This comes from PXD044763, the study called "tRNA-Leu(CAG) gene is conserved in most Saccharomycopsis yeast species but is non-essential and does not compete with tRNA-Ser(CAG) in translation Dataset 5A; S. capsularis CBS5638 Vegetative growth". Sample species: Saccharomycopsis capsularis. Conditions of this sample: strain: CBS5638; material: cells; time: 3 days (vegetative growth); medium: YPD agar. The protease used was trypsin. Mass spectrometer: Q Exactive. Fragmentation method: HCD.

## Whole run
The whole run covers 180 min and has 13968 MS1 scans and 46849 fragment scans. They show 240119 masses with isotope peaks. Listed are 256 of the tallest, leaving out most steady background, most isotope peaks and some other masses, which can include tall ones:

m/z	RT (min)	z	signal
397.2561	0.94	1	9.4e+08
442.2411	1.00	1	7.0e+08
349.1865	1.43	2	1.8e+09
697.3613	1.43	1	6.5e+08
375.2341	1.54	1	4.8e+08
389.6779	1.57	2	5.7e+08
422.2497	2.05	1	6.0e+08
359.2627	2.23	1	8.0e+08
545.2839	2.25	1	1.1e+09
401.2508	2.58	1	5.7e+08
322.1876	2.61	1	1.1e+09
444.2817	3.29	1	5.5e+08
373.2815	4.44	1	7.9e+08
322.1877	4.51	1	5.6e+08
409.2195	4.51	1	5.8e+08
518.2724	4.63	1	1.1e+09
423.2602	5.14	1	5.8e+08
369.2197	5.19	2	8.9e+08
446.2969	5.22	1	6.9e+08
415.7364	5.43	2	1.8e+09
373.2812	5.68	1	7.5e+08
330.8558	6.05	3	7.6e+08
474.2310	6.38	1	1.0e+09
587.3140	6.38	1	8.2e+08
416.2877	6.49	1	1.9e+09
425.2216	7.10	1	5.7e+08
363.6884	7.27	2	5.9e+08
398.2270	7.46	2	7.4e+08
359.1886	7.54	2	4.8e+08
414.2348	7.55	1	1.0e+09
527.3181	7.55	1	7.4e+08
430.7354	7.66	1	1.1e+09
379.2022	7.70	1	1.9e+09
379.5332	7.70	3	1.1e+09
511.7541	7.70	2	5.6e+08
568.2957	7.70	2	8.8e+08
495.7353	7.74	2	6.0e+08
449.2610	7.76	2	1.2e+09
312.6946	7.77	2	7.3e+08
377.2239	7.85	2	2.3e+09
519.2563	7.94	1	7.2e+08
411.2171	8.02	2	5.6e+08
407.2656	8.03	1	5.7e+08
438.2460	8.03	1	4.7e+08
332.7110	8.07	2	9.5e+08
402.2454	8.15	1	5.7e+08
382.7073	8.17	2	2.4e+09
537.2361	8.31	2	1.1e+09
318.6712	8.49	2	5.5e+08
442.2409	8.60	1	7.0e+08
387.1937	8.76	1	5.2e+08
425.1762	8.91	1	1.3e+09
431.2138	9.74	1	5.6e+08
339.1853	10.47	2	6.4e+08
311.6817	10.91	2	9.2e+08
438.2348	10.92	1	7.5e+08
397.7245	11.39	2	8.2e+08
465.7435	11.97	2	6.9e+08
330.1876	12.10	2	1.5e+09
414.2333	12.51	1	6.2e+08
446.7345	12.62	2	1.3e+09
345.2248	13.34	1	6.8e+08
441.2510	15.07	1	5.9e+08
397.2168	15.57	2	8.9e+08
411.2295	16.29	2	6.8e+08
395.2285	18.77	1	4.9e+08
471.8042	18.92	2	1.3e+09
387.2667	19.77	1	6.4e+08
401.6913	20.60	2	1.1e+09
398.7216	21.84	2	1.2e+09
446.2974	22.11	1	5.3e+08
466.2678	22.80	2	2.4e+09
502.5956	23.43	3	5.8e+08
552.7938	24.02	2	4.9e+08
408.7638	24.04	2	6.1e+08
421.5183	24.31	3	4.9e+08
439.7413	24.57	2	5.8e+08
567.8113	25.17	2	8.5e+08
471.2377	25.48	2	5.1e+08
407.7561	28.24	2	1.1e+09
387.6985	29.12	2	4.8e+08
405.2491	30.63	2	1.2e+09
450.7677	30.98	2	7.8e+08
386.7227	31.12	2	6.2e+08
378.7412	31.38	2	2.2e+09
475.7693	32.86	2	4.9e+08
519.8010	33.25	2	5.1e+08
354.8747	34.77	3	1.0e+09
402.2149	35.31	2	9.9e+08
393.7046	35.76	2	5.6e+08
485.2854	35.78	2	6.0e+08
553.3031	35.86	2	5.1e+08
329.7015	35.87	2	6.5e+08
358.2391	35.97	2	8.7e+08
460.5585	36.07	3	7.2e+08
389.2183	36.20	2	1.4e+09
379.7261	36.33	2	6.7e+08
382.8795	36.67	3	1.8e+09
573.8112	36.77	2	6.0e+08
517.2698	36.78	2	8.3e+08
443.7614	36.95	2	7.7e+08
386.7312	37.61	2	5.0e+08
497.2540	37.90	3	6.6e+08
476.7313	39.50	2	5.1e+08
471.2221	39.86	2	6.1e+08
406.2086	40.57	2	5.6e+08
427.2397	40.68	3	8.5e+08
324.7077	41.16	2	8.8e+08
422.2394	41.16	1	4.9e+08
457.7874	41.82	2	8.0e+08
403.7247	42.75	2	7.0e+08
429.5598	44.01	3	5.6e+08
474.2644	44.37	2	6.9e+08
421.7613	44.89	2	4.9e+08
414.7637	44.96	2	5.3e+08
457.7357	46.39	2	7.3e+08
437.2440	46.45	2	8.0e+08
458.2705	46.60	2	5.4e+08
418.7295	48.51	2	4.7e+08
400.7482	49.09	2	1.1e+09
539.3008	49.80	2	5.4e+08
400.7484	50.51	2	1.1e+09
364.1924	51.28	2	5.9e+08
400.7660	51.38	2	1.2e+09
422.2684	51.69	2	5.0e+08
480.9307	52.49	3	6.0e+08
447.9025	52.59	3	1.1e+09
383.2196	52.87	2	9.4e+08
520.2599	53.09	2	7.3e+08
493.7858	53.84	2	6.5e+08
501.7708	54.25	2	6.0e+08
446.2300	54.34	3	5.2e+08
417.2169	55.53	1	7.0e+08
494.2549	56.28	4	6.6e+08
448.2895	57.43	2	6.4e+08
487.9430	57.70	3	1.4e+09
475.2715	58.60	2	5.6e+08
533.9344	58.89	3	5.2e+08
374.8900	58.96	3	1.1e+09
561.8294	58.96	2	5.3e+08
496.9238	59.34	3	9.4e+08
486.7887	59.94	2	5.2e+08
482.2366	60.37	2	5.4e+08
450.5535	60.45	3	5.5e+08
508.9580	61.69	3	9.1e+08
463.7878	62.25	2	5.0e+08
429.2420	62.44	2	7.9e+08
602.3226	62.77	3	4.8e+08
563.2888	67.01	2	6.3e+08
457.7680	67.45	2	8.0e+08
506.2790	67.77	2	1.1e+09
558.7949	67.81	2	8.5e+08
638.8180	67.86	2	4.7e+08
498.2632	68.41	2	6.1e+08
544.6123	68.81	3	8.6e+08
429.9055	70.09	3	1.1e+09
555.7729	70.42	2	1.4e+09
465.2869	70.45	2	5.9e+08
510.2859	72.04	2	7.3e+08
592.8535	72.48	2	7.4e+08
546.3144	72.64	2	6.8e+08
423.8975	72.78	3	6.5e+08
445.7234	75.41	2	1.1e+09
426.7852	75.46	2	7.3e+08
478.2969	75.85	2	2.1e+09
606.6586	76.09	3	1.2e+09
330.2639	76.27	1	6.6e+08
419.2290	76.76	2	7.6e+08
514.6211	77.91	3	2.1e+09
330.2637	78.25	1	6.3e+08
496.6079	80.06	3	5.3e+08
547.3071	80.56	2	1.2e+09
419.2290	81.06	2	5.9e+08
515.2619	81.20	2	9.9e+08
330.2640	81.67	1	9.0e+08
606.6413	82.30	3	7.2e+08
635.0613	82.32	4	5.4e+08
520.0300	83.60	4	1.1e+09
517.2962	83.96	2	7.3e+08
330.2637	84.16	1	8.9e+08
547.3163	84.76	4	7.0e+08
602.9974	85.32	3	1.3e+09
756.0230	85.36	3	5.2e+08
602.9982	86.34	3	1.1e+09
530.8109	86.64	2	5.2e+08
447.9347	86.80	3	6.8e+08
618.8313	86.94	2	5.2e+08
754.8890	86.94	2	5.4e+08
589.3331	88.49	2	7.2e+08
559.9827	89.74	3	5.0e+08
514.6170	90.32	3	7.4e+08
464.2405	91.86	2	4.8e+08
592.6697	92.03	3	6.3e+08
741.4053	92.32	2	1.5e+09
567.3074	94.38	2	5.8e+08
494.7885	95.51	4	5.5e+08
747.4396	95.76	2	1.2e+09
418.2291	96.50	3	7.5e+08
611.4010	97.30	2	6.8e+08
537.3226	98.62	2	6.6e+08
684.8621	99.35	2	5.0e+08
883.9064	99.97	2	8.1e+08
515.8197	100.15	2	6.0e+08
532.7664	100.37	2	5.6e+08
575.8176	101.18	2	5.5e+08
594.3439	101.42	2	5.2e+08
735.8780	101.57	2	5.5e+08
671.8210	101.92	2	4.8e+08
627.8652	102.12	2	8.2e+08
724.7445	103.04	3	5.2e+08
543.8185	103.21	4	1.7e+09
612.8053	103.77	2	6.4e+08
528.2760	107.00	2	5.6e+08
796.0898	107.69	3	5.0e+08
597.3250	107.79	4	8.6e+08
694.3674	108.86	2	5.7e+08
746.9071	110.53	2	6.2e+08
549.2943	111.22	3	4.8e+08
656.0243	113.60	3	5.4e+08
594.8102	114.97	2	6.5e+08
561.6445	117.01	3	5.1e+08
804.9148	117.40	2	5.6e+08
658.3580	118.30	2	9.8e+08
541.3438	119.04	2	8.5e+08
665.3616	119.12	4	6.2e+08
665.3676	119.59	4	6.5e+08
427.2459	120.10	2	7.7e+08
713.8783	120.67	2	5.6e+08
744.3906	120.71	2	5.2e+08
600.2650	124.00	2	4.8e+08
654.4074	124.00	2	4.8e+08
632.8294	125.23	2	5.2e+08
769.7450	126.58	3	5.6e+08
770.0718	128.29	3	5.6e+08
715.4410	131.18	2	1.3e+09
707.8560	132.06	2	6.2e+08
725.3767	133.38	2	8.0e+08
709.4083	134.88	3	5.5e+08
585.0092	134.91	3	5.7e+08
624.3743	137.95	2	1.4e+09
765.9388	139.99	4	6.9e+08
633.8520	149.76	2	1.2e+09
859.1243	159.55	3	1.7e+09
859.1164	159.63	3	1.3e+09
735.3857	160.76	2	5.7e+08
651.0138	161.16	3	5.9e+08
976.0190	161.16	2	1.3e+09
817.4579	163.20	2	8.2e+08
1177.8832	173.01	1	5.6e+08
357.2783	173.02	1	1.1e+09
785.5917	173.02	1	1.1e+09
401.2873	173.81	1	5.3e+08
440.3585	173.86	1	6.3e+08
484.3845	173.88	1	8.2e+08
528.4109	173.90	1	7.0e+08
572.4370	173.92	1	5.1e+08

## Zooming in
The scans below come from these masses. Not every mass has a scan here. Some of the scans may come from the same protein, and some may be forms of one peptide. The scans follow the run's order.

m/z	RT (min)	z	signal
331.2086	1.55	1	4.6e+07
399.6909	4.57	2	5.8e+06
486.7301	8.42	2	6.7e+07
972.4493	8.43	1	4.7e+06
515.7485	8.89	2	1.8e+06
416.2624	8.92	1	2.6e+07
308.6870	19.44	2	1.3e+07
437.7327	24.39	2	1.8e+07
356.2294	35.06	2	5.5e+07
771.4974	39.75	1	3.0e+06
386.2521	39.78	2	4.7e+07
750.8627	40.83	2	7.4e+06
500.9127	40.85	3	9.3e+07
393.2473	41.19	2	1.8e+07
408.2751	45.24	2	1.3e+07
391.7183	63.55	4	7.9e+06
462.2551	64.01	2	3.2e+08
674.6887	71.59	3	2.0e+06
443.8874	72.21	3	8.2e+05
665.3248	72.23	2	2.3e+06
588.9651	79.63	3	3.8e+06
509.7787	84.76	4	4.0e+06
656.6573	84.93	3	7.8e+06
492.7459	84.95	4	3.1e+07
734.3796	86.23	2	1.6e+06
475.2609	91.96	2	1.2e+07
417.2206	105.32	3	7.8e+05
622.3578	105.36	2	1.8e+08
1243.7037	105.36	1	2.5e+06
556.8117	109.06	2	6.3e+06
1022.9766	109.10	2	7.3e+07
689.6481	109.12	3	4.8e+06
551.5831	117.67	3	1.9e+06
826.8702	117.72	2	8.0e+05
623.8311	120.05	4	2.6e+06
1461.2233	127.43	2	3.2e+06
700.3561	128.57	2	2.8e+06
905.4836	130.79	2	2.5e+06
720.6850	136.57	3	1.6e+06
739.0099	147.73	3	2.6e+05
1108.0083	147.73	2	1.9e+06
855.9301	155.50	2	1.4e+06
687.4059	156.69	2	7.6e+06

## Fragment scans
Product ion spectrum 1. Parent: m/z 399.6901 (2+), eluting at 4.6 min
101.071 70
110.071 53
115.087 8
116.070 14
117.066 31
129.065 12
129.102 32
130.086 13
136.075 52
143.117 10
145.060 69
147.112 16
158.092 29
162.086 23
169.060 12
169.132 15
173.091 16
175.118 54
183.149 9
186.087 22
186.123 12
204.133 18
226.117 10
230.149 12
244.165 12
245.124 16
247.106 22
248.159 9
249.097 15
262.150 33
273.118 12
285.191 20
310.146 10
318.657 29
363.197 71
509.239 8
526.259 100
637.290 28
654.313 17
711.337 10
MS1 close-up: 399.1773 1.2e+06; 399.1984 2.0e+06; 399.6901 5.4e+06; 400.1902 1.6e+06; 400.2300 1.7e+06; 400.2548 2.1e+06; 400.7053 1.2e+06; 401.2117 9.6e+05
Peptide: SGQYTSR (0.99)
Source protein: Sedoheptulose-bisphosphatase (DASC09_021850, A0AAV5QK36, Saccharomycopsis crataegensis)
Peak identities:
y1	175.118
y2	262.150
y3	363.197
y4	526.259
y5	654.313
y6	711.337
b2	145.060
b3	273.118
y1-NH3	158.092
y5-NH3	637.290
y5-H2O++	318.657
a2	117.066
a3	245.124
GQ internal	186.087
immonium Q	101.071
immonium Y	136.075

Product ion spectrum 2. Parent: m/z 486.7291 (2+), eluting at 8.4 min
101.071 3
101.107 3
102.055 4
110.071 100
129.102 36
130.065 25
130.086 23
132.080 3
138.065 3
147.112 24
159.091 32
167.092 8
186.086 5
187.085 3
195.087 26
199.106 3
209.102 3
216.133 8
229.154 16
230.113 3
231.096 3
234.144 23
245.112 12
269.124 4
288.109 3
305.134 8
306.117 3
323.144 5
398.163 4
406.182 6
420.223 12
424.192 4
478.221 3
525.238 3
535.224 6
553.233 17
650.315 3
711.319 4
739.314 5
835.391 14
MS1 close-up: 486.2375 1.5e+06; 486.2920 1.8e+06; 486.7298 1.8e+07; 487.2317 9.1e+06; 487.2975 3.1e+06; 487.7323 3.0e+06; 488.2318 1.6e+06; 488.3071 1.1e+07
Peptide: HGQTEWSK (0.99)
Source protein: Sedoheptulose-bisphosphatase (DASC09_021850, A0AAV5QK36, Saccharomycopsis crataegensis)
Peak identities:
y1	147.112
y2	234.144
y3	420.223
y5	650.315
y7	835.391
b2	195.087
b3	323.144
b4	424.192
b5	553.233
b6	739.314
y1-H2O	129.102
y1-NH3	130.086
y2-H2O	216.133
b3-H2O	305.134
b3-NH3	306.117
b4-H2O	406.182
b5-H2O	535.224
a2	167.092
a5	525.238
a6	711.319
GQ internal	186.086
QT internal	230.113
TE internal	231.096
immonium Q	101.071
immonium K	101.107
immonium E	102.055
immonium H	110.071
immonium W	159.091

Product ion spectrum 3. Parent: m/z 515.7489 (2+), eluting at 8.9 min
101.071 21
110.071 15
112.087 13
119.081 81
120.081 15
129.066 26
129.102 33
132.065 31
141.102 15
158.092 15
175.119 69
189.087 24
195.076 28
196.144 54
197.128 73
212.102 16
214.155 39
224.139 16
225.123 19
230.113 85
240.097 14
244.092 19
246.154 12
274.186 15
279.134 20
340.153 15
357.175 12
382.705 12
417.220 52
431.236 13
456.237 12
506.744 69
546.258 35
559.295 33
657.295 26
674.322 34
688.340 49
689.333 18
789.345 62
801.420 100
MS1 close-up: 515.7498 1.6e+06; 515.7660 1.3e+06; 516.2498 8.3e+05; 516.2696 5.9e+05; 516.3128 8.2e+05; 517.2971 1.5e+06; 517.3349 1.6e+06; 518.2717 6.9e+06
Peptide: QLDQEGNAR (0.99)
Source protein: 40S ribosomal protein S12 (DASC09_016530, A0AAV5QHS4, Saccharomycopsis crataegensis)
Peak identities:
y1	175.119
y2	246.154
y4	417.220
y5	546.258
y6	674.322
y7	789.345
b3	357.175
y1-NH3	158.092
y6-NH3	657.295
b2-H2O	224.139
b2-NH3	225.123
b3-NH3	340.153
a1	101.071
a2	214.155
precursor-H2O++	506.744
immonium R-NH3	112.087

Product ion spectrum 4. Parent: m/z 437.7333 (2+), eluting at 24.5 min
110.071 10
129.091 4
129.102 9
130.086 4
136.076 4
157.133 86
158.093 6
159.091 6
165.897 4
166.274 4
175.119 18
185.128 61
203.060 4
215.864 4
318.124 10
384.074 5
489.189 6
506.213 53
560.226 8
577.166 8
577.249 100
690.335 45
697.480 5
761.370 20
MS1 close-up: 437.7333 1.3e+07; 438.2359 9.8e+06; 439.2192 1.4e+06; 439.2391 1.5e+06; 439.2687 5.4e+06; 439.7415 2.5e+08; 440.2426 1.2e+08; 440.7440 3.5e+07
Peptide: LAIAGNC[Carbamidomethyl]R (0.99)
Source protein: NADH-ubiquinone oxidoreductase 78 kDa subunit, mitochondrial (DASC09_024410, A0AAV5QKI3, Saccharomycopsis crataegensis)
Peak identities:
y1	175.119
y4	506.213
y5	577.249
y6	690.335
y7	761.370
b2	185.128
y1-NH3	158.093
y2-NH3	318.124
y4-NH3	489.189
y5-NH3	560.226
a2	157.133

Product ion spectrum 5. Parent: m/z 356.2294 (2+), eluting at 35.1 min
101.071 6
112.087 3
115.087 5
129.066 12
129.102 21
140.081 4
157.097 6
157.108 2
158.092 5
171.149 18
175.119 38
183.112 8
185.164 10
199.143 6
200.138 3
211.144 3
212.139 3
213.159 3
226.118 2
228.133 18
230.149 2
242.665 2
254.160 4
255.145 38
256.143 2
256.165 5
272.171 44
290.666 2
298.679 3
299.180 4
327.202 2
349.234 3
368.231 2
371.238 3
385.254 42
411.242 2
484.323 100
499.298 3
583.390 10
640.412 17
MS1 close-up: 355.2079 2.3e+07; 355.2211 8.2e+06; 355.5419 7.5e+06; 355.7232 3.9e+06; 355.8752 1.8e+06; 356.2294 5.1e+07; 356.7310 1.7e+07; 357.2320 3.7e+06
Peptide: AGVVIPR (0.99)
Source protein: NADH-ubiquinone oxidoreductase 78 kDa subunit, mitochondrial (DASC09_024410, A0AAV5QKI3, Saccharomycopsis crataegensis)
Peak identities:
y1	175.119
y2	272.171
y3	385.254
y4	484.323
y4++	242.665
y5	583.390
y6	640.412
b2	129.066
b3	228.133
b4	327.202
y1-H2O	157.108
y1-NH3	158.092
y2-H2O	254.160
y2-NH3	255.145
y3-NH3	368.231
a2	101.071
a3	200.138
GV-CO internal	129.102
GV internal	157.097
VV-CO internal	171.149
VI-CO internal	185.164
VV internal	199.143
IP internal	211.144
VI internal	213.159
GVV internal	256.165
immonium R-NH3	112.087

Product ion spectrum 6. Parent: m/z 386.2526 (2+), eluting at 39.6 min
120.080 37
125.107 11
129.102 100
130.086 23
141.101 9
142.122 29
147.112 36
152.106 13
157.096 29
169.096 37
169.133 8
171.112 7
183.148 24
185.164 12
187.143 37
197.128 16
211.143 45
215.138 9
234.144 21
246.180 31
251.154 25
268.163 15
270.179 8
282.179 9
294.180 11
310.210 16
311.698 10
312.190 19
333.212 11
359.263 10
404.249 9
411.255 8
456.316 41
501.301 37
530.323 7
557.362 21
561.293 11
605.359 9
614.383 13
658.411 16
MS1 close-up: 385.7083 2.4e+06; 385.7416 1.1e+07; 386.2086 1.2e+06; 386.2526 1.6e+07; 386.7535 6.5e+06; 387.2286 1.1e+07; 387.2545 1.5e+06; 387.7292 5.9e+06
Peptide: LTTPLVK (0.99)
Source protein: NADH-ubiquinone oxidoreductase 78 kDa subunit, mitochondrial (DASC09_024410, A0AAV5QKI3, Saccharomycopsis crataegensis)
Peak identities:
y1	147.112
y2	246.180
y3	359.263
y4	456.316
y5	557.362
y6	658.411
b2	215.138
y1-H2O	129.102
y1-NH3	130.086
y5-H2O++	270.179
b2-H2O	197.128
a2	187.143
TPL-H2O internal	294.180
PLV internal	310.210
TPL internal	312.190
TPLV internal	411.255

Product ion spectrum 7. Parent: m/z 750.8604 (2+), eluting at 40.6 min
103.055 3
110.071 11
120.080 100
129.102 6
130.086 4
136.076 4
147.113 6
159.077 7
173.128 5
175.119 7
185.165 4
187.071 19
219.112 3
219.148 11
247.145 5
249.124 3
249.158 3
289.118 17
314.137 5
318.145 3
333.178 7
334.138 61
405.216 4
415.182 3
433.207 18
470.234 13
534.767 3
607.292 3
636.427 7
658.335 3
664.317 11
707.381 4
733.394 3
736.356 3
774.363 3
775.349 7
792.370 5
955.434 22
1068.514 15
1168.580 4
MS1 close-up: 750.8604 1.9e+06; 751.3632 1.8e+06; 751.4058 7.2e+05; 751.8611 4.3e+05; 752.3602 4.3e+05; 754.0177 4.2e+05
Peptide: none found

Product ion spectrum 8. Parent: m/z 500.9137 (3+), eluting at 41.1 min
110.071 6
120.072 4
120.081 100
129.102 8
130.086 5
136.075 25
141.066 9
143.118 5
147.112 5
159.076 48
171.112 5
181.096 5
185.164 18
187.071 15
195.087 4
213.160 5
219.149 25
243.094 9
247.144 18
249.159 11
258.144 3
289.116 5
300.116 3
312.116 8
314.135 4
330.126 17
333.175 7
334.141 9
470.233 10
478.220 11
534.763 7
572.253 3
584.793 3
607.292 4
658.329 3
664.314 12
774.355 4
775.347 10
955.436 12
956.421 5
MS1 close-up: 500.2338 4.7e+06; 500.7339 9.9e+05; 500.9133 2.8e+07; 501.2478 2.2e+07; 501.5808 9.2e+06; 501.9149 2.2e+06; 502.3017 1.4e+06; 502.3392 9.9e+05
Peptide: unknown

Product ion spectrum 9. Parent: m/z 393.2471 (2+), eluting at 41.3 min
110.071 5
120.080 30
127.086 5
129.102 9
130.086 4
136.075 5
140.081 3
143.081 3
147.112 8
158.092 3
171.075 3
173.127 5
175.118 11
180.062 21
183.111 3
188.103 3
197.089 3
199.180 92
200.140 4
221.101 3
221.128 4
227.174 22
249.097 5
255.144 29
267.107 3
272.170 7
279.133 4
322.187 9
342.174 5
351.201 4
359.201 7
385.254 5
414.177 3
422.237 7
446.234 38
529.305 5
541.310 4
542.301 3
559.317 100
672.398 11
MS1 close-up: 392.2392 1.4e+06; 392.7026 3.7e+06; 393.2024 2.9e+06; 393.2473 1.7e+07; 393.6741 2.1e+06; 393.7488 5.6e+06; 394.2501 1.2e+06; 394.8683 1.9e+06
Peptide: LIISSPR (0.98)
Source protein: Sedoheptulose-bisphosphatase (DASC09_021850, A0AAV5QK36, Saccharomycopsis crataegensis)
Peak identities:
y1	175.118
y2	272.170
y3	359.201
y4	446.234
y5	559.317
y6	672.398
b2	227.174
y1-NH3	158.092
y2-NH3	255.144
y3-NH3	342.174
y5-H2O	541.310
a2	199.180

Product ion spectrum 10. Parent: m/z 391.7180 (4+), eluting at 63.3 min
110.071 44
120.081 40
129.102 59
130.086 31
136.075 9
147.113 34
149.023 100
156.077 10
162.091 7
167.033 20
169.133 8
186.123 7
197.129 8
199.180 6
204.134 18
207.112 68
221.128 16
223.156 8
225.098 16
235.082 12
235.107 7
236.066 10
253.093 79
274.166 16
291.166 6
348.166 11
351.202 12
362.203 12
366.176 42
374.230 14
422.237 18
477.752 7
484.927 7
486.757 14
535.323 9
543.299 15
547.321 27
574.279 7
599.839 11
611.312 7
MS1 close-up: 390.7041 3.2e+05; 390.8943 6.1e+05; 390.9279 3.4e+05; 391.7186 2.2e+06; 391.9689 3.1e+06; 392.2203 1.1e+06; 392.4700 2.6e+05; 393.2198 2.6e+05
Peptide: no confident match

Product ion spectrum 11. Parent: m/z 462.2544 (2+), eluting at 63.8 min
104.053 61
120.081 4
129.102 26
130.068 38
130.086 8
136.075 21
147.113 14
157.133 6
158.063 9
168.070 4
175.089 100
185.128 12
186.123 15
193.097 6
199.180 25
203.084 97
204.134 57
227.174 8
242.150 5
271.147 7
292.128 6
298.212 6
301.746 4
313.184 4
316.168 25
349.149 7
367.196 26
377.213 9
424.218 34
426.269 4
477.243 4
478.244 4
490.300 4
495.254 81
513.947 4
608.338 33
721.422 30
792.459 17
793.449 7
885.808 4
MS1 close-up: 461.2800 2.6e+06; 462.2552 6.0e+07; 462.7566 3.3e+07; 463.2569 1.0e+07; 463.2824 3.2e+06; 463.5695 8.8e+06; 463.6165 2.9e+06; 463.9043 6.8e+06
Peptide: MALIAGYGK (0.99)
Source protein: Lipid-binding protein (DASC09_013650, A0AAV5QI27, Saccharomycopsis crataegensis)
Peak identities:
y1	147.113
y2	204.134
y3	367.196
y4	424.218
y5	495.254
y6	608.338
y7	721.422
y8	792.459
b2	203.084
b3	316.168
y1-H2O	129.102
y1-NH3	130.086
y2-H2O	186.123
a2	175.089
AL-CO internal	157.133
AL internal	185.128
LI-CO internal	199.180
LI internal	227.174
IAG internal	242.150
AGY internal	292.128
ALI internal	298.212
AGYG internal	349.149
immonium M	104.053
immonium Y	136.075

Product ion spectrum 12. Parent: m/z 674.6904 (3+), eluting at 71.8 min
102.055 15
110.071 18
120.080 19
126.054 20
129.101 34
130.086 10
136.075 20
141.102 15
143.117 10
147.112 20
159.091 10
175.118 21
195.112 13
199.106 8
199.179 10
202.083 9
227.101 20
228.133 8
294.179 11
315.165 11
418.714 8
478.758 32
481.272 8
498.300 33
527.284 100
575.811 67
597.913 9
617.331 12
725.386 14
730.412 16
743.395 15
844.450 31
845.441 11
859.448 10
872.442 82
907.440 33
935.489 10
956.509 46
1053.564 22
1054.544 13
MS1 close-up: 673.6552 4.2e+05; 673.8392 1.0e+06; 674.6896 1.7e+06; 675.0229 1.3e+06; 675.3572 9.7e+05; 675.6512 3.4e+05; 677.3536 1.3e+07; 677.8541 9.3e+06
Peptide: RLIDGSTEPPPELNTGVAR (0.99)
Source protein: Tricalbin (DASC09_034770, A0AAV5QNH8, Saccharomycopsis crataegensis)
Peak identities:
y1	175.118
y6	617.331
y7	730.412
y9	956.509
y9++	478.758
y10	1053.564
y10++	527.284
y11++	575.811
b4	498.300
b7	743.395
b8	872.442
b4-NH3	481.272
b7-H2O	725.386
a8	844.450
PP internal	195.112
EP-CO internal	199.106
EP internal	227.101
LN internal	228.133
immonium E	102.055

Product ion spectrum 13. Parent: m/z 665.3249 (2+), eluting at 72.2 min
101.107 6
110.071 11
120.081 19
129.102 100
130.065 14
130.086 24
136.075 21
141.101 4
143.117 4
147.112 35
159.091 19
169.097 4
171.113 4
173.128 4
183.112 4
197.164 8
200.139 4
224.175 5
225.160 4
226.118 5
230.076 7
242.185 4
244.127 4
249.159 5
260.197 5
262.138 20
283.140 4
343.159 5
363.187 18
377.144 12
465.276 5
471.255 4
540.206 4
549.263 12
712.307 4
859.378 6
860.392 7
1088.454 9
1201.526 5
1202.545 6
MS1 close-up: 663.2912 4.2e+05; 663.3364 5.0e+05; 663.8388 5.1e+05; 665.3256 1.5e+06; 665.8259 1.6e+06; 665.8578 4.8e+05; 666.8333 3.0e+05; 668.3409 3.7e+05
Peptide: KLNDFYWTDK (0.99)
Source protein: Sphingolipid delta(4)-desaturase (DASC09_002200, A0AAV5QEL6, Saccharomycopsis crataegensis)
Peak identities:
y1	147.112
y2	262.138
y3	363.187
y4	549.263
y8	1088.454
b2	242.185
b4	471.255
y1-H2O	129.102
y1-NH3	130.086
y2-H2O	244.127
b2-H2O	224.175
b2-NH3	225.160
a1	101.107
ND internal	230.076
LND internal	343.159
NDF internal	377.144
NDFY internal	540.206
immonium F	120.081
immonium Y	136.075
immonium W	159.091

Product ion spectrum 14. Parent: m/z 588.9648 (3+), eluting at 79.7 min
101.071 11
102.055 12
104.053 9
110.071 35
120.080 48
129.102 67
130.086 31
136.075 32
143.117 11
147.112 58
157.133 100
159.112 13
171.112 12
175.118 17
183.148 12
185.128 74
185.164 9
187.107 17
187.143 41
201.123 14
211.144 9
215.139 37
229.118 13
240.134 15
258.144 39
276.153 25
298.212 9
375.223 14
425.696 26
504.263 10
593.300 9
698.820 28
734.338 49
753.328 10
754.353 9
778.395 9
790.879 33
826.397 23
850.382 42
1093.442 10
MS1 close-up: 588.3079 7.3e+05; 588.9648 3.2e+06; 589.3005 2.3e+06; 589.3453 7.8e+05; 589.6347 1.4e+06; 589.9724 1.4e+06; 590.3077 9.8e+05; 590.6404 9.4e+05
Peptide: LAIAGNCRM[Oxidation]CLVEVEK (0.99)
Source protein: NADH-ubiquinone oxidoreductase 78 kDa subunit, mitochondrial (DASC09_024410, A0AAV5QKI3, Saccharomycopsis crataegensis)
Peak identities:
y1	147.112
y2	276.153
y3	375.223
y4	504.263
y12++	698.820
y13++	734.338
y14++	790.879
y15++	826.397
b2	185.128
b3	298.212
y1-H2O	129.102
y1-NH3	130.086
y2-H2O	258.144
a2	157.133
VE-CO internal	201.123
VE internal	229.118
immonium E	102.055
immonium M	104.053

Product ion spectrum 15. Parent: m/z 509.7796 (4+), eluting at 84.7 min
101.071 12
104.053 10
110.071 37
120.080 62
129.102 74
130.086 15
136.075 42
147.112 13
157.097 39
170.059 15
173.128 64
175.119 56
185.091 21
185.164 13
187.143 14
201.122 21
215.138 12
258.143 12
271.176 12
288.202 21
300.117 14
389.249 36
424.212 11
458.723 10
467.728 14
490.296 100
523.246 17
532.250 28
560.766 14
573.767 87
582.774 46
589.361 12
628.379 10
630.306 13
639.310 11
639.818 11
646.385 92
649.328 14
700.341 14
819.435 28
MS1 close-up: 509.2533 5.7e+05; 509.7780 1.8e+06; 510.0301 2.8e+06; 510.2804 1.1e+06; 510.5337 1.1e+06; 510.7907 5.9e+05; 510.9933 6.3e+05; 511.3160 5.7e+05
Peptide: SPIHQHFSETLIGVTTIR (0.99)
Source protein: ATP-dependent bile acid permease (DASC09_017370, A0AAV5QIJ5, Saccharomycopsis crataegensis)
Peak identities:
y1	175.119
y2	288.202
y3	389.249
y4	490.296
y5	589.361
y6	646.385
b2	185.091
b7++	424.212
b8++	467.728
b9++	532.250
b10++	582.774
b11++	639.310
y2-NH3	271.176
y6-H2O	628.379
b8-H2O++	458.723
b9-H2O++	523.246
b10-H2O++	573.767
b11-H2O++	630.306
a2	157.097
VT-CO internal	173.128
TL-CO internal	187.143
VT internal	201.122
TL internal	215.138
GVT internal	258.143
immonium Q	101.071
immonium H	110.071
immonium F	120.080

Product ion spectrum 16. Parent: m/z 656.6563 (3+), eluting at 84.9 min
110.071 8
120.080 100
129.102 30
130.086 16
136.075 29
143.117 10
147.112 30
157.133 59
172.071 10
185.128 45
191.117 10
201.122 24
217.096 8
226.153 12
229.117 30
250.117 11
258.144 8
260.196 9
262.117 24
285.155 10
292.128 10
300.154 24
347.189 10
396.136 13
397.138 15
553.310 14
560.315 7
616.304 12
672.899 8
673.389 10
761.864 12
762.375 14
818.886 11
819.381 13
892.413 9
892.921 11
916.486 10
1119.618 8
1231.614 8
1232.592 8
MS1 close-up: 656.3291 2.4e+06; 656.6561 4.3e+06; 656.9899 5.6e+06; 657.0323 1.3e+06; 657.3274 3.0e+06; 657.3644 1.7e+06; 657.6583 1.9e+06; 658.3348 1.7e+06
Peptide: LAFNYQFDSIREHAEK (0.90)
Source protein: Lipid-binding protein (DASC09_013650, A0AAV5QI27, Saccharomycopsis crataegensis)
Peak identities:
y1	147.112
y3	347.189
y10++	616.304
y12++	761.864
y13++	818.886
y14++	892.413
b2	185.128
y1-H2O	129.102
y1-NH3	130.086
y2-H2O	258.144
a2	157.133
SI internal	201.122
FN internal	262.117
YQ internal	292.128
immonium H	110.071
immonium F	120.080
immonium Y	136.075
y13++ M+1	819.381
y14++ M+1	892.921

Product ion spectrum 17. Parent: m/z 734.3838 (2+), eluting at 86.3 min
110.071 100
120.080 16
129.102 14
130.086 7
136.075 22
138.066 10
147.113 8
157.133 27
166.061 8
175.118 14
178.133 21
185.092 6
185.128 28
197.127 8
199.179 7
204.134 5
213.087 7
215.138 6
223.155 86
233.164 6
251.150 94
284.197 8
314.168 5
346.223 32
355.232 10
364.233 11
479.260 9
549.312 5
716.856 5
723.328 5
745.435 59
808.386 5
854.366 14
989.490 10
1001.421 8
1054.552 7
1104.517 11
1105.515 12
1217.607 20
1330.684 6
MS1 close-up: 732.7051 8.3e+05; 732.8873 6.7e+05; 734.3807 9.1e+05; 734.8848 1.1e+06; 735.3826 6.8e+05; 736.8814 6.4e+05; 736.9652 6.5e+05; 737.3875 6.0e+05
Peptide: HLIDEDPVLFNR (0.99)
Source protein: DNA-directed RNA polymerase subunit (I7AW10, Saccharomycopsis capsularis)
Peak identities:
y1	175.118
y4	549.312
y6	745.435
y8	989.490
y9	1104.517
y10	1217.607
y11	1330.684
b2	251.150
b3	364.233
b4	479.260
b6	723.328
b3-H2O	346.223
a2	223.155
DP-CO internal	185.092
PV internal	197.127
DP internal	213.087
immonium H	110.071
immonium F	120.080
y9 M+1	1105.515

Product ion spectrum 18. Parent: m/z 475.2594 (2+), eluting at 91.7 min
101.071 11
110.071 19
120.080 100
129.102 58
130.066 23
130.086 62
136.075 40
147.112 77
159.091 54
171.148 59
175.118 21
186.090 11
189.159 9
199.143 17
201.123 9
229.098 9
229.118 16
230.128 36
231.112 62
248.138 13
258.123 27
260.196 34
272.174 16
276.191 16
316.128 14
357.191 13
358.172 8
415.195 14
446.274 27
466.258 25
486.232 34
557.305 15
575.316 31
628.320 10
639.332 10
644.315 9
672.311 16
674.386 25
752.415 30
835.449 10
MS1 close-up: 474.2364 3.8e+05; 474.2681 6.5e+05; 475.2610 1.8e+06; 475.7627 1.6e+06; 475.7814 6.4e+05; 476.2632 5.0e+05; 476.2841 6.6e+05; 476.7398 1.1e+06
Peptide: unidentified

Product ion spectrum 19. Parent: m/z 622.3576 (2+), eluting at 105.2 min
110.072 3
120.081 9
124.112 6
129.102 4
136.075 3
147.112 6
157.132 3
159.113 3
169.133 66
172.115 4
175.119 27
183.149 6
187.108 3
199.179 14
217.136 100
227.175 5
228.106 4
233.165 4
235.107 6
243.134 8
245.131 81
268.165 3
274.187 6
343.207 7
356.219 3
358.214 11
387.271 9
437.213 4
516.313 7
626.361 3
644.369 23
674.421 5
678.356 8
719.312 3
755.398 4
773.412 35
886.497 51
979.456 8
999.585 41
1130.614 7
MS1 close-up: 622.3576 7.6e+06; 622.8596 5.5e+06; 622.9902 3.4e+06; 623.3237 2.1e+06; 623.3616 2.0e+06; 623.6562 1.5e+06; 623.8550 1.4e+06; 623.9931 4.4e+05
Peptide: IMILEQELVR (0.99)
Source protein: Lipid-binding protein (DASC09_013650, A0AAV5QI27, Saccharomycopsis crataegensis)
Peak identities:
y1	175.119
y2	274.187
y3	387.271
y4	516.313
y5	644.369
y6	773.412
y7	886.497
y8	999.585
y9	1130.614
b2	245.131
b3	358.214
y5-H2O	626.361
y6-H2O	755.398
a2	217.136
IL-CO internal	199.179
IL internal	227.175
LE internal	243.134
ILE internal	356.219

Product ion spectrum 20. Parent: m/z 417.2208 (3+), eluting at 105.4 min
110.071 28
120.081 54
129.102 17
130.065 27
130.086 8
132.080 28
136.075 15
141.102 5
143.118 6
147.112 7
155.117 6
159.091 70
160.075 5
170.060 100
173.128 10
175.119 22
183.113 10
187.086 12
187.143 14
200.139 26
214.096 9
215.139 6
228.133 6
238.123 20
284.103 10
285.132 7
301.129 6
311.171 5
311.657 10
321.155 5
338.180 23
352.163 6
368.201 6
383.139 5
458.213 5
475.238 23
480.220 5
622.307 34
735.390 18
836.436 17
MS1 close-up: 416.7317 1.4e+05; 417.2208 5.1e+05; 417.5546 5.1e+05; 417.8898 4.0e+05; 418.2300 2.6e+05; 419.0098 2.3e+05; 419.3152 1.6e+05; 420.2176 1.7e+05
Peptide: WNLTLFHYR (0.99)
Source protein: Threonine dehydratase (DASC09_047080, A0AAV5QR43, Saccharomycopsis crataegensis)
Peak identities:
y1	175.119
y2	338.180
y3	475.238
y3++	238.123
y4	622.307
y4++	311.657
y5	735.390
y5++	368.201
y6	836.436
b2	301.129
y2-NH3	321.155
y3-NH3	458.213
b2-NH3	284.103
LT-CO internal	187.143
NL-CO internal	200.139
LT internal	215.139
NL internal	228.133
FH internal	285.132
immonium H	110.071
immonium F	120.081
immonium Y	136.075
immonium W	159.091

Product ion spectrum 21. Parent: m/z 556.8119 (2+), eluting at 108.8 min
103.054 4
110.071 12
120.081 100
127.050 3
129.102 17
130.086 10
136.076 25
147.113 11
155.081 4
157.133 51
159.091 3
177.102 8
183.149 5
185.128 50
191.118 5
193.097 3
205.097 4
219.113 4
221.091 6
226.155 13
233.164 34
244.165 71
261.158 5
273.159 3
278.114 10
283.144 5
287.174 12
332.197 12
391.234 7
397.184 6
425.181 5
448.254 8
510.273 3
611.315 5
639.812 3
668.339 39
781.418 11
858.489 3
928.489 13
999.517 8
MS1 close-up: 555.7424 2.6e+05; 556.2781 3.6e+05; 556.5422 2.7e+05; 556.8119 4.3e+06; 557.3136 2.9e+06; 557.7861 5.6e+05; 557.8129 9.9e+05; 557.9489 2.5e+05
Peptide: IAFIGYGFPK (0.99)
Source protein: Dck1 protein (DASC09_011730, A0AAV5QGG1, Saccharomycopsis crataegensis)
Peak identities:
y1	147.113
y2	244.165
y3	391.234
y4	448.254
y5	611.315
y6	668.339
y7	781.418
y8	928.489
y9	999.517
b2	185.128
b3	332.197
y1-H2O	129.102
y1-NH3	130.086
y2-H2O	226.155
a2	157.133
GF-CO internal	177.102
AF-CO internal	191.118
GY-CO internal	193.097
GF internal	205.097
AF internal	219.113
GY internal	221.091
FI-CO internal	233.164
FI internal	261.158
GYG internal	278.114
GYGF internal	425.181
immonium F	120.081
immonium Y	136.076

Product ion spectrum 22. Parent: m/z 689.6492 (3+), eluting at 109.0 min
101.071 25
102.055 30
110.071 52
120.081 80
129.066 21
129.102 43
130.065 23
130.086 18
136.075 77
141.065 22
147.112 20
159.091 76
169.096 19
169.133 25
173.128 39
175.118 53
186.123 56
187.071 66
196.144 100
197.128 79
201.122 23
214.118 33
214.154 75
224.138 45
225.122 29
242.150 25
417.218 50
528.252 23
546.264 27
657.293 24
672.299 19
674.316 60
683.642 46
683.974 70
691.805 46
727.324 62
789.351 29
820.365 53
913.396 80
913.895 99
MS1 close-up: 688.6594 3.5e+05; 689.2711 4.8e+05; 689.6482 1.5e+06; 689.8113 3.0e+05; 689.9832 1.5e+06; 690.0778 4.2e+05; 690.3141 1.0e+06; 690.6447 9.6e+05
Peptide: QLGEWAGLC[Carbamidomethyl]QLDQEGNAR, carrying a sodium ion in place of a proton (+21.982 Da) at an undetermined site (0.40); or another sequence or form (0.60)
Source protein: 40S ribosomal protein S12 (DASC09_016530, A0AAV5QHS4, Saccharomycopsis crataegensis), if the peptide is right
Peak identities:
y1	175.118
y4	417.218
y5	546.264
y6	674.316
y12++	691.805
y13++	727.324
y14++	820.365
y16++	913.396
b2	242.150
y5-H2O	528.252
y6-NH3	657.293
b2-H2O	224.138
b2-NH3	225.122
a1	101.071
a2	214.154
precursor-H2O+++	683.642
precursor-NH3+++	683.974
AG internal	129.066
GE internal	187.071
immonium E	102.055
immonium W	159.091
y16++ M+1	913.895

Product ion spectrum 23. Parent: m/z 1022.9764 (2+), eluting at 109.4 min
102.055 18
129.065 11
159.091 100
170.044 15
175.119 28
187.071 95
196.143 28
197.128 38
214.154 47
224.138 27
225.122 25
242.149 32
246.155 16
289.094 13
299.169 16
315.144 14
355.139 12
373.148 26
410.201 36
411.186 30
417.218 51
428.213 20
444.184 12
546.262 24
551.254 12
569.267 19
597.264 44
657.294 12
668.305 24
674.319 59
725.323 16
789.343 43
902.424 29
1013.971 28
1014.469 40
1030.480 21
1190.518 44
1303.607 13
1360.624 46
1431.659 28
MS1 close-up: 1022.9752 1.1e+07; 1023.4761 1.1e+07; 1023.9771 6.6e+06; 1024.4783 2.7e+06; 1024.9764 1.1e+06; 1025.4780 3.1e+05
Against scan 3, this peptide measures about 1014.45 Da heavier. Shared peaks include scan 3's y1, y2, y4, y5, y6 and y7.
Peptide: QLGEWAGLC[Carbamidomethyl]QLDQEGNAR (0.99)
Source protein: 40S ribosomal protein S12 (DASC09_016530, A0AAV5QHS4, Saccharomycopsis crataegensis)
Peak identities:
y1	175.119
y2	246.155
y4	417.218
y5	546.262
y6	674.319
y7	789.343
y8	902.424
y9	1030.480
y10	1190.518
y11	1303.607
y12	1360.624
y13	1431.659
b2	242.149
b3	299.169
b4	428.213
y6-NH3	657.294
b2-H2O	224.138
b2-NH3	225.122
b4-H2O	410.201
b4-NH3	411.186
b5-NH3	597.264
b6-NH3	668.305
b7-NH3	725.323
a2	214.154
precursor-H2O++	1013.971
precursor-NH3++	1014.469
AG internal	129.065
GE internal	187.071
C[Carbamidomethyl]Q internal	289.094
WAG internal	315.144
GEW-H2O internal	355.139
GEW internal	373.148
GEWA internal	444.184
immonium E	102.055
immonium W	159.091

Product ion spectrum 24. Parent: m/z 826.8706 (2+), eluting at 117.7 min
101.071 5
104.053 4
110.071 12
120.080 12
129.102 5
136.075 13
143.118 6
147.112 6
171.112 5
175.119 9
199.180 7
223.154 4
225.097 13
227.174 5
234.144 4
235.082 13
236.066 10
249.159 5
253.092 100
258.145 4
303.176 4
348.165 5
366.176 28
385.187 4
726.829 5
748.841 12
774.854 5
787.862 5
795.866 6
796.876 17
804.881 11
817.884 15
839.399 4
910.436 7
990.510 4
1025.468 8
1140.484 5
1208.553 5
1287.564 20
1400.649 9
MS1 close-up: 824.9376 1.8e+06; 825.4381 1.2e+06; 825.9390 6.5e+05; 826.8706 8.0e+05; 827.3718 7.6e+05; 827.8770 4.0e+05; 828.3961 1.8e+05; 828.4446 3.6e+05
Peptide: DHIFDDAYQEIMR (0.99)
Source protein: E3 ubiquitin-protein ligase (DASC09_006830, A0AAV5QGQ2, Saccharomycopsis crataegensis)
Peak identities:
y1	175.119
y6	839.399
y7	910.436
y8	1025.468
y9	1140.484
y10	1287.564
y11	1400.649
b2	253.092
b3	366.176
b2-H2O	235.082
b3-H2O	348.165
a2	225.097
immonium Q	101.071
immonium M	104.053
immonium H	110.071
immonium F	120.080
immonium Y	136.075

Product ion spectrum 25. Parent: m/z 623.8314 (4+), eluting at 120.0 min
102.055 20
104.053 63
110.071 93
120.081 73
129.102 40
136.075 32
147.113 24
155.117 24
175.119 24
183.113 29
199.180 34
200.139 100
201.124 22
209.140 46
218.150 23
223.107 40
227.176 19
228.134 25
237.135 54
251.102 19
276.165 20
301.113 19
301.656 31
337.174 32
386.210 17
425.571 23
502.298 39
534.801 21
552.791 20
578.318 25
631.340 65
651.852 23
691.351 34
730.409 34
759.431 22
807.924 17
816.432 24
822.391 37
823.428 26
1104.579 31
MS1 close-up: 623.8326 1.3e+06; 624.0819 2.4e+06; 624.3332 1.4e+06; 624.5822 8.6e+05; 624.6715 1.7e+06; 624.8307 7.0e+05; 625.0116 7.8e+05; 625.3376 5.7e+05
Peptide: unassigned

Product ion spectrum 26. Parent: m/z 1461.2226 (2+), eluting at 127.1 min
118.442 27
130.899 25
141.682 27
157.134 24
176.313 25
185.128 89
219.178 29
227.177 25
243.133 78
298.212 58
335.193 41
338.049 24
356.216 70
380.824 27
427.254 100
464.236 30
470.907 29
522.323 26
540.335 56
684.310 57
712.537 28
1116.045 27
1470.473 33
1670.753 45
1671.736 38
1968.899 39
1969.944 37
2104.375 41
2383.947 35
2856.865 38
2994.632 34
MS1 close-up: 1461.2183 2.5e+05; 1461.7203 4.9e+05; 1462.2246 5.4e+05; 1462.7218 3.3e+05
Peptide: ALLELLDDAPVTPGETRPAYDGYETSK (0.90)
Source protein: Lipid-binding protein (DASC09_013650, A0AAV5QI27, Saccharomycopsis crataegensis)
Peak identities:
y3	335.193
y4	464.236
y6	684.310
y15	1670.753
b2	185.128
b3	298.212
b4	427.254
b5	540.335
b5-H2O	522.323
a2	157.134
LL internal	227.177
LE internal	243.133
LLE internal	356.216

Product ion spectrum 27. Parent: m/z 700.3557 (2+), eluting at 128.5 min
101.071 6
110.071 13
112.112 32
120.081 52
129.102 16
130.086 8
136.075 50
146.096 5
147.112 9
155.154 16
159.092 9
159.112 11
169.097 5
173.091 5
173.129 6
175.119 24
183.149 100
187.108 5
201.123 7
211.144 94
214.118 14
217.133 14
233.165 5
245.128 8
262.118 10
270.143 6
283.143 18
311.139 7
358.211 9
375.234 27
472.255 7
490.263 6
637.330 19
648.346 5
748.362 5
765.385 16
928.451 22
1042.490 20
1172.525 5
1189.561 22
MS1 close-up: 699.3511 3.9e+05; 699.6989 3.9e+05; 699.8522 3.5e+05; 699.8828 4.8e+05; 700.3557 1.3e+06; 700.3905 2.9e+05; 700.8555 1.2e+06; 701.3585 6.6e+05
Peptide: [Delta:H(2)C(2)]-LAFNYQFDSIR (0.85); or another sequence or form (0.15)
Source protein: Lipid-binding protein (DASC09_013650, A0AAV5QI27, Saccharomycopsis crataegensis)
Peak identities:
y1	175.119
y3	375.234
y4	490.263
y5	637.330
y6	765.385
y7	928.451
y8	1042.490
y9	1189.561
b2	211.144
b3	358.211
b4	472.255
y6-NH3	748.362
y9-NH3	1172.525
a1	112.112
a2	183.149
SI-CO internal	173.129
SI internal	201.123
FN internal	262.118
immonium Q	101.071
immonium F	120.081
immonium Y	136.075

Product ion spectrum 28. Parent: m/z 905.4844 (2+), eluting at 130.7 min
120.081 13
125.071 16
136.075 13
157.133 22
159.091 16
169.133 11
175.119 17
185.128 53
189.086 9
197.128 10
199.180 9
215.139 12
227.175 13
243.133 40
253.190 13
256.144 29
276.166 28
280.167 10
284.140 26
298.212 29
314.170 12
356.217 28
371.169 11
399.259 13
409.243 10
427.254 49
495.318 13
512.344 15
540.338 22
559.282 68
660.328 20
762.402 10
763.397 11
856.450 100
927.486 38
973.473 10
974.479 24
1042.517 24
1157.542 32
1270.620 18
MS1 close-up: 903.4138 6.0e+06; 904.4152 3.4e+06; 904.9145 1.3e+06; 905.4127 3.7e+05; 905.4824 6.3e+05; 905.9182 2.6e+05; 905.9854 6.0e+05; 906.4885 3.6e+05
Against scan 26, this peptide measures about 1111.48 Da lighter. Recurring here: that scan's b2, b3, b4 and b5. Moved by the same mass: scan 26's y15 to 559.282 (y5 here).
Peptide: ALLELLDDAPVTPGETR (0.99)
Source protein: Lipid-binding protein (DASC09_013650, A0AAV5QI27, Saccharomycopsis crataegensis)
Peak identities:
y1	175.119
y2	276.166
y5	559.282
y6	660.328
y8	856.450
y9	927.486
y10	1042.517
y11	1157.542
y12	1270.620
b2	185.128
b3	298.212
b4	427.254
b5	540.338
b4-H2O	409.243
a2	157.133
a4	399.259
a5	512.344
PV-CO internal	169.133
PV internal	197.128
LL-CO internal	199.180
LE-CO internal	215.139
LL internal	227.175
LE internal	243.133
LLE internal	356.217

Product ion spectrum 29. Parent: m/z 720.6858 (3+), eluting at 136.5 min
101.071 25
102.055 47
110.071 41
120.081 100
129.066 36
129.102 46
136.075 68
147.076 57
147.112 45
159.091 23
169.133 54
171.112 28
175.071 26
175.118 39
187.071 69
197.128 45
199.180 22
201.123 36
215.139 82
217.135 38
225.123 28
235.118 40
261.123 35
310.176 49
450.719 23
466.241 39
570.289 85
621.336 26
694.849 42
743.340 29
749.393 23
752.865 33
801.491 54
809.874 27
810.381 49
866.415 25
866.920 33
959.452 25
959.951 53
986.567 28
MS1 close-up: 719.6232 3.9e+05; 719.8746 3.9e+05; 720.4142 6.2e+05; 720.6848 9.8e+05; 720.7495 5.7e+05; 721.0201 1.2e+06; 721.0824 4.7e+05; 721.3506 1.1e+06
Peptide: ELGELDDLFIDRYDQYR (0.90)
Source protein: Lipid-binding protein (DASC09_013650, A0AAV5QI27, Saccharomycopsis crataegensis)
Peak identities:
y1	175.118
y3	466.241
y6++	450.719
y10++	694.849
y12++	809.874
y13++	866.415
y15++	959.452
b2-H2O	225.123
a1	102.055
a2	215.139
immonium Q	101.071
immonium F	120.081
immonium Y	136.075
y12++ M+1	810.381
y13++ M+1	866.920
y15++ M+1	959.951

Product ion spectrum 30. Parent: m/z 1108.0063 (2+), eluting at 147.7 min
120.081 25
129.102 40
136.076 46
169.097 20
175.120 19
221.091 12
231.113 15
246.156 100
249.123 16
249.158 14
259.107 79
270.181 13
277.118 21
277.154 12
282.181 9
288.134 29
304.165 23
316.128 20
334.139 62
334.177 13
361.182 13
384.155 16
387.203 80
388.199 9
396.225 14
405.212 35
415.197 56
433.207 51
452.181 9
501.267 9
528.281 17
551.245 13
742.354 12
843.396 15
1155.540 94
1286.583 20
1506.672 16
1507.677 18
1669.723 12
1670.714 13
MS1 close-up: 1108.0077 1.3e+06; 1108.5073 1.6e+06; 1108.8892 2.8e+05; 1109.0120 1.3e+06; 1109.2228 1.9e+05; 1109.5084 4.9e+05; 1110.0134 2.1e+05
Peptide: EFGVIYGYMPSQTSFFDAR (0.99)
Source protein: Eukaryotic translation initiation factor 2A (DASC09_018660, A0AAV5QIN7, Saccharomycopsis crataegensis)
Peak identities:
y1	175.120
y2	246.156
y3	361.182
y6	742.354
y7	843.396
y10	1155.540
y11	1286.583
y13	1506.672
y14	1669.723
b2	277.118
b3	334.139
b4	433.207
b2-H2O	259.107
b3-H2O	316.128
b4-H2O	415.197
b5-H2O	528.281
a2	249.123
a4	405.212
YG internal	221.091
IY-CO internal	249.158
GVI internal	270.181
IY internal	277.154
FGV internal	304.165
IYG internal	334.177
YGY internal	384.155
immonium F	120.081
immonium Y	136.076
y13 M+1	1507.677
y14 M+1	1670.714

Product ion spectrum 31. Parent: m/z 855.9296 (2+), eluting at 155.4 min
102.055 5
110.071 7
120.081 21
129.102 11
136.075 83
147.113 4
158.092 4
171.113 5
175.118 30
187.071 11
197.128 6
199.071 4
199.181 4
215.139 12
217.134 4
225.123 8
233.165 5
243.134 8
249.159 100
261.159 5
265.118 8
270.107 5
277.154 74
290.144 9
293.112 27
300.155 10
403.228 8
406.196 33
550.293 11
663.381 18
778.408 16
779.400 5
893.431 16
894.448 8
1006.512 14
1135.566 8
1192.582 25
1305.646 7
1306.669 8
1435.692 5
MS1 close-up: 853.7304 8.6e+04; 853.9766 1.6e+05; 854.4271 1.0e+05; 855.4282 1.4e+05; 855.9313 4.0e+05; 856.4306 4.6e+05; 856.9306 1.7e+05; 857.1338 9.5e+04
Peptide: IYELGELDDLFIDR (0.99)
Source protein: Lipid-binding protein (DASC09_013650, A0AAV5QI27, Saccharomycopsis crataegensis)
Peak identities:
y1	175.118
y2	290.144
y3	403.228
y4	550.293
y5	663.381
y6	778.408
y7	893.431
y8	1006.512
y9	1135.566
y10	1192.582
b2	277.154
b3	406.196
y1-NH3	158.092
a2	249.159
LG internal	171.113
GE internal	187.071
EL-CO internal	215.139
EL-H2O internal	225.123
LF-CO internal	233.165
EL internal	243.134
LF internal	261.159
YE-CO internal	265.118
YE internal	293.112
ELG internal	300.155
immonium E	102.055
immonium F	120.081
immonium Y	136.075

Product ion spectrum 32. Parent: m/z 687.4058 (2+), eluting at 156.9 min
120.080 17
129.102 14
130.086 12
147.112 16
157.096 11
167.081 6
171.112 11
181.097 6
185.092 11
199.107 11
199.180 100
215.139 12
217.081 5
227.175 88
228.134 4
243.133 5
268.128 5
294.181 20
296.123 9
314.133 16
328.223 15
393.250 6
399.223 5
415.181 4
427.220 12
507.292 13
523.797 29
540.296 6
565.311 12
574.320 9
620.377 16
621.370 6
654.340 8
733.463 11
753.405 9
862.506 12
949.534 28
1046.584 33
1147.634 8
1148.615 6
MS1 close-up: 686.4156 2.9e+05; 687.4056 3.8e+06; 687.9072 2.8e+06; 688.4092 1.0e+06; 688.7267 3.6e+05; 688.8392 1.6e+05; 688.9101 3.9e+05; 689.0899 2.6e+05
Peptide: LLTPSEILNVFK (0.99)
Source protein: DNA-directed RNA polymerase subunit (I7AW10, Saccharomycopsis capsularis)
Peak identities:
y1	147.112
y2	294.181
y3	393.250
y4	507.292
y5	620.377
y6	733.463
y7	862.506
y8	949.534
y9	1046.584
y9++	523.797
y10	1147.634
y10++	574.320
b2	227.175
b3	328.223
y1-H2O	129.102
y1-NH3	130.086
y10-H2O++	565.311
a2	199.180
PS-CO internal	157.096
PS-H2O internal	167.081
TP-CO internal	171.112
TP-H2O internal	181.097
PS internal	185.092
TP internal	199.107
LT internal	215.139
SE internal	217.081
LN internal	228.134
EI internal	243.133
PSE-H2O internal	296.123
PSE internal	314.133
LTPS internal	399.223
TPSE internal	415.181
PSEI internal	427.220
immonium F	120.080

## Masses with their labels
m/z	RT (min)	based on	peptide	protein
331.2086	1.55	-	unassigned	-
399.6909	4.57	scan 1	SGQYTSR	Sedoheptulose-bisphosphatase (A0AAV5QK36)
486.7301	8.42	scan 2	HGQTEWSK	Sedoheptulose-bisphosphatase (A0AAV5QK36)
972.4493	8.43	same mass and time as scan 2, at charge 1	HGQTEWSK	Sedoheptulose-bisphosphatase (A0AAV5QK36)
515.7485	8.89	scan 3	QLDQEGNAR	40S ribosomal protein S12 (A0AAV5QHS4)
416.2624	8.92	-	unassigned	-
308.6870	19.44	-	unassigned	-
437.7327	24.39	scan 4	LAIAGNC[Carbamidomethyl]R	NADH-ubiquinone oxidoreductase 78 kDa subunit, mitochondrial (A0AAV5QKI3)
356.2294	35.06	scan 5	AGVVIPR	NADH-ubiquinone oxidoreductase 78 kDa subunit, mitochondrial (A0AAV5QKI3)
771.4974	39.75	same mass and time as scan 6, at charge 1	LTTPLVK	NADH-ubiquinone oxidoreductase 78 kDa subunit, mitochondrial (A0AAV5QKI3)
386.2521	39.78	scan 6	LTTPLVK	NADH-ubiquinone oxidoreductase 78 kDa subunit, mitochondrial (A0AAV5QKI3)
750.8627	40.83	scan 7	unassigned	-
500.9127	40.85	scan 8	unassigned	-
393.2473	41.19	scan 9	LIISSPR	Sedoheptulose-bisphosphatase (A0AAV5QK36)
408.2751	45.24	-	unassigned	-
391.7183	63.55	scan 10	unassigned	-
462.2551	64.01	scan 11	MALIAGYGK	Lipid-binding protein (A0AAV5QI27)
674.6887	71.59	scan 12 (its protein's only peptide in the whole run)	RLIDGSTEPPPELNTGVAR	Tricalbin (A0AAV5QNH8) (rests on one peptide)
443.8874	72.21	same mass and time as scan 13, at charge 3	KLNDFYWTDK	Sphingolipid delta(4)-desaturase (A0AAV5QEL6)
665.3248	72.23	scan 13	KLNDFYWTDK	Sphingolipid delta(4)-desaturase (A0AAV5QEL6)
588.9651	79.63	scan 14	LAIAGNCRM[Oxidation]CLVEVEK	NADH-ubiquinone oxidoreductase 78 kDa subunit, mitochondrial (A0AAV5QKI3)
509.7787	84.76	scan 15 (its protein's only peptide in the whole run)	SPIHQHFSETLIGVTTIR	ATP-dependent bile acid permease (A0AAV5QIJ5) (rests on one peptide)
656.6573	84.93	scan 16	LAFNYQFDSIREHAEK	Lipid-binding protein (A0AAV5QI27)
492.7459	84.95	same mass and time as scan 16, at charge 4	LAFNYQFDSIREHAEK	Lipid-binding protein (A0AAV5QI27)
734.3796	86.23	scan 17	HLIDEDPVLFNR	DNA-directed RNA polymerase subunit (I7AW10)
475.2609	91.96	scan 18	unassigned	-
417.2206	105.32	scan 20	WNLTLFHYR	Threonine dehydratase (A0AAV5QR43)
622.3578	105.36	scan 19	IMILEQELVR	Lipid-binding protein (A0AAV5QI27)
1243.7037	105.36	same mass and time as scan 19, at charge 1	IMILEQELVR	Lipid-binding protein (A0AAV5QI27)
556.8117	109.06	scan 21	IAFIGYGFPK	Dck1 protein (A0AAV5QGG1)
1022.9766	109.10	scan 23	QLGEWAGLC[Carbamidomethyl]QLDQEGNAR	40S ribosomal protein S12 (A0AAV5QHS4)
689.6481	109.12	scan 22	QLGEWAGLC[Carbamidomethyl]QLDQEGNAR and a sodium ion in place of a proton (+21.982 Da), position not fixed by the fragments (only a guess)	40S ribosomal protein S12 (A0AAV5QHS4), if the peptide is right
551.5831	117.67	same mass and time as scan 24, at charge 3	DHIFDDAYQEIMR	E3 ubiquitin-protein ligase (A0AAV5QGQ2)
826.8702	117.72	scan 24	DHIFDDAYQEIMR	E3 ubiquitin-protein ligase (A0AAV5QGQ2)
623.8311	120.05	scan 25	unassigned	-
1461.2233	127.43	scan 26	ALLELLDDAPVTPGETRPAYDGYETSK	Lipid-binding protein (A0AAV5QI27)
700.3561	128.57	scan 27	[Delta:H(2)C(2)]-LAFNYQFDSIR	Lipid-binding protein (A0AAV5QI27)
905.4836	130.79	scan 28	ALLELLDDAPVTPGETR	Lipid-binding protein (A0AAV5QI27)
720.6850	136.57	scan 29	ELGELDDLFIDRYDQYR	Lipid-binding protein (A0AAV5QI27)
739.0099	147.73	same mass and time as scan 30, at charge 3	EFGVIYGYMPSQTSFFDAR	Eukaryotic translation initiation factor 2A (A0AAV5QIN7)
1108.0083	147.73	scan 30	EFGVIYGYMPSQTSFFDAR	Eukaryotic translation initiation factor 2A (A0AAV5QIN7)
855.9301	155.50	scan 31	IYELGELDDLFIDR	Lipid-binding protein (A0AAV5QI27)
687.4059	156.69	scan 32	LLTPSEILNVFK	DNA-directed RNA polymerase subunit (I7AW10)

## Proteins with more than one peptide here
- Scans 1, 2 and 9: 3 peptides of Sedoheptulose-bisphosphatase (DASC09_021850, A0AAV5QK36, Saccharomycopsis crataegensis). These scans cover residues 14-28 and 64-70 of its 248 residues.
- Scans 3 and 23: 2 peptides of 40S ribosomal protein S12 (DASC09_016530, A0AAV5QHS4, Saccharomycopsis crataegensis). These scans cover residues 96-113 of its 143 residues. Scan 22 may belong here too.
- Scans 4, 5, 6 and 14: 4 peptides of NADH-ubiquinone oxidoreductase 78 kDa subunit, mitochondrial (DASC09_024410, A0AAV5QKI3, Saccharomycopsis crataegensis). These scans cover residues 55-61, 68-83 and 303-309 of its 728 residues.
- Scans 11, 16, 19, 26, 27, 28, 29 and 31: 8 peptides of Lipid-binding protein (DASC09_013650, A0AAV5QI27, Saccharomycopsis crataegensis). These scans cover residues 108-126, 166-175 and 197-248 of its 327 residues.
- Scans 17 and 32: 2 peptides of DNA-directed RNA polymerase subunit (I7AW10, Saccharomycopsis capsularis). These scans cover residues 14-25 and 248-259 of its 871 residues.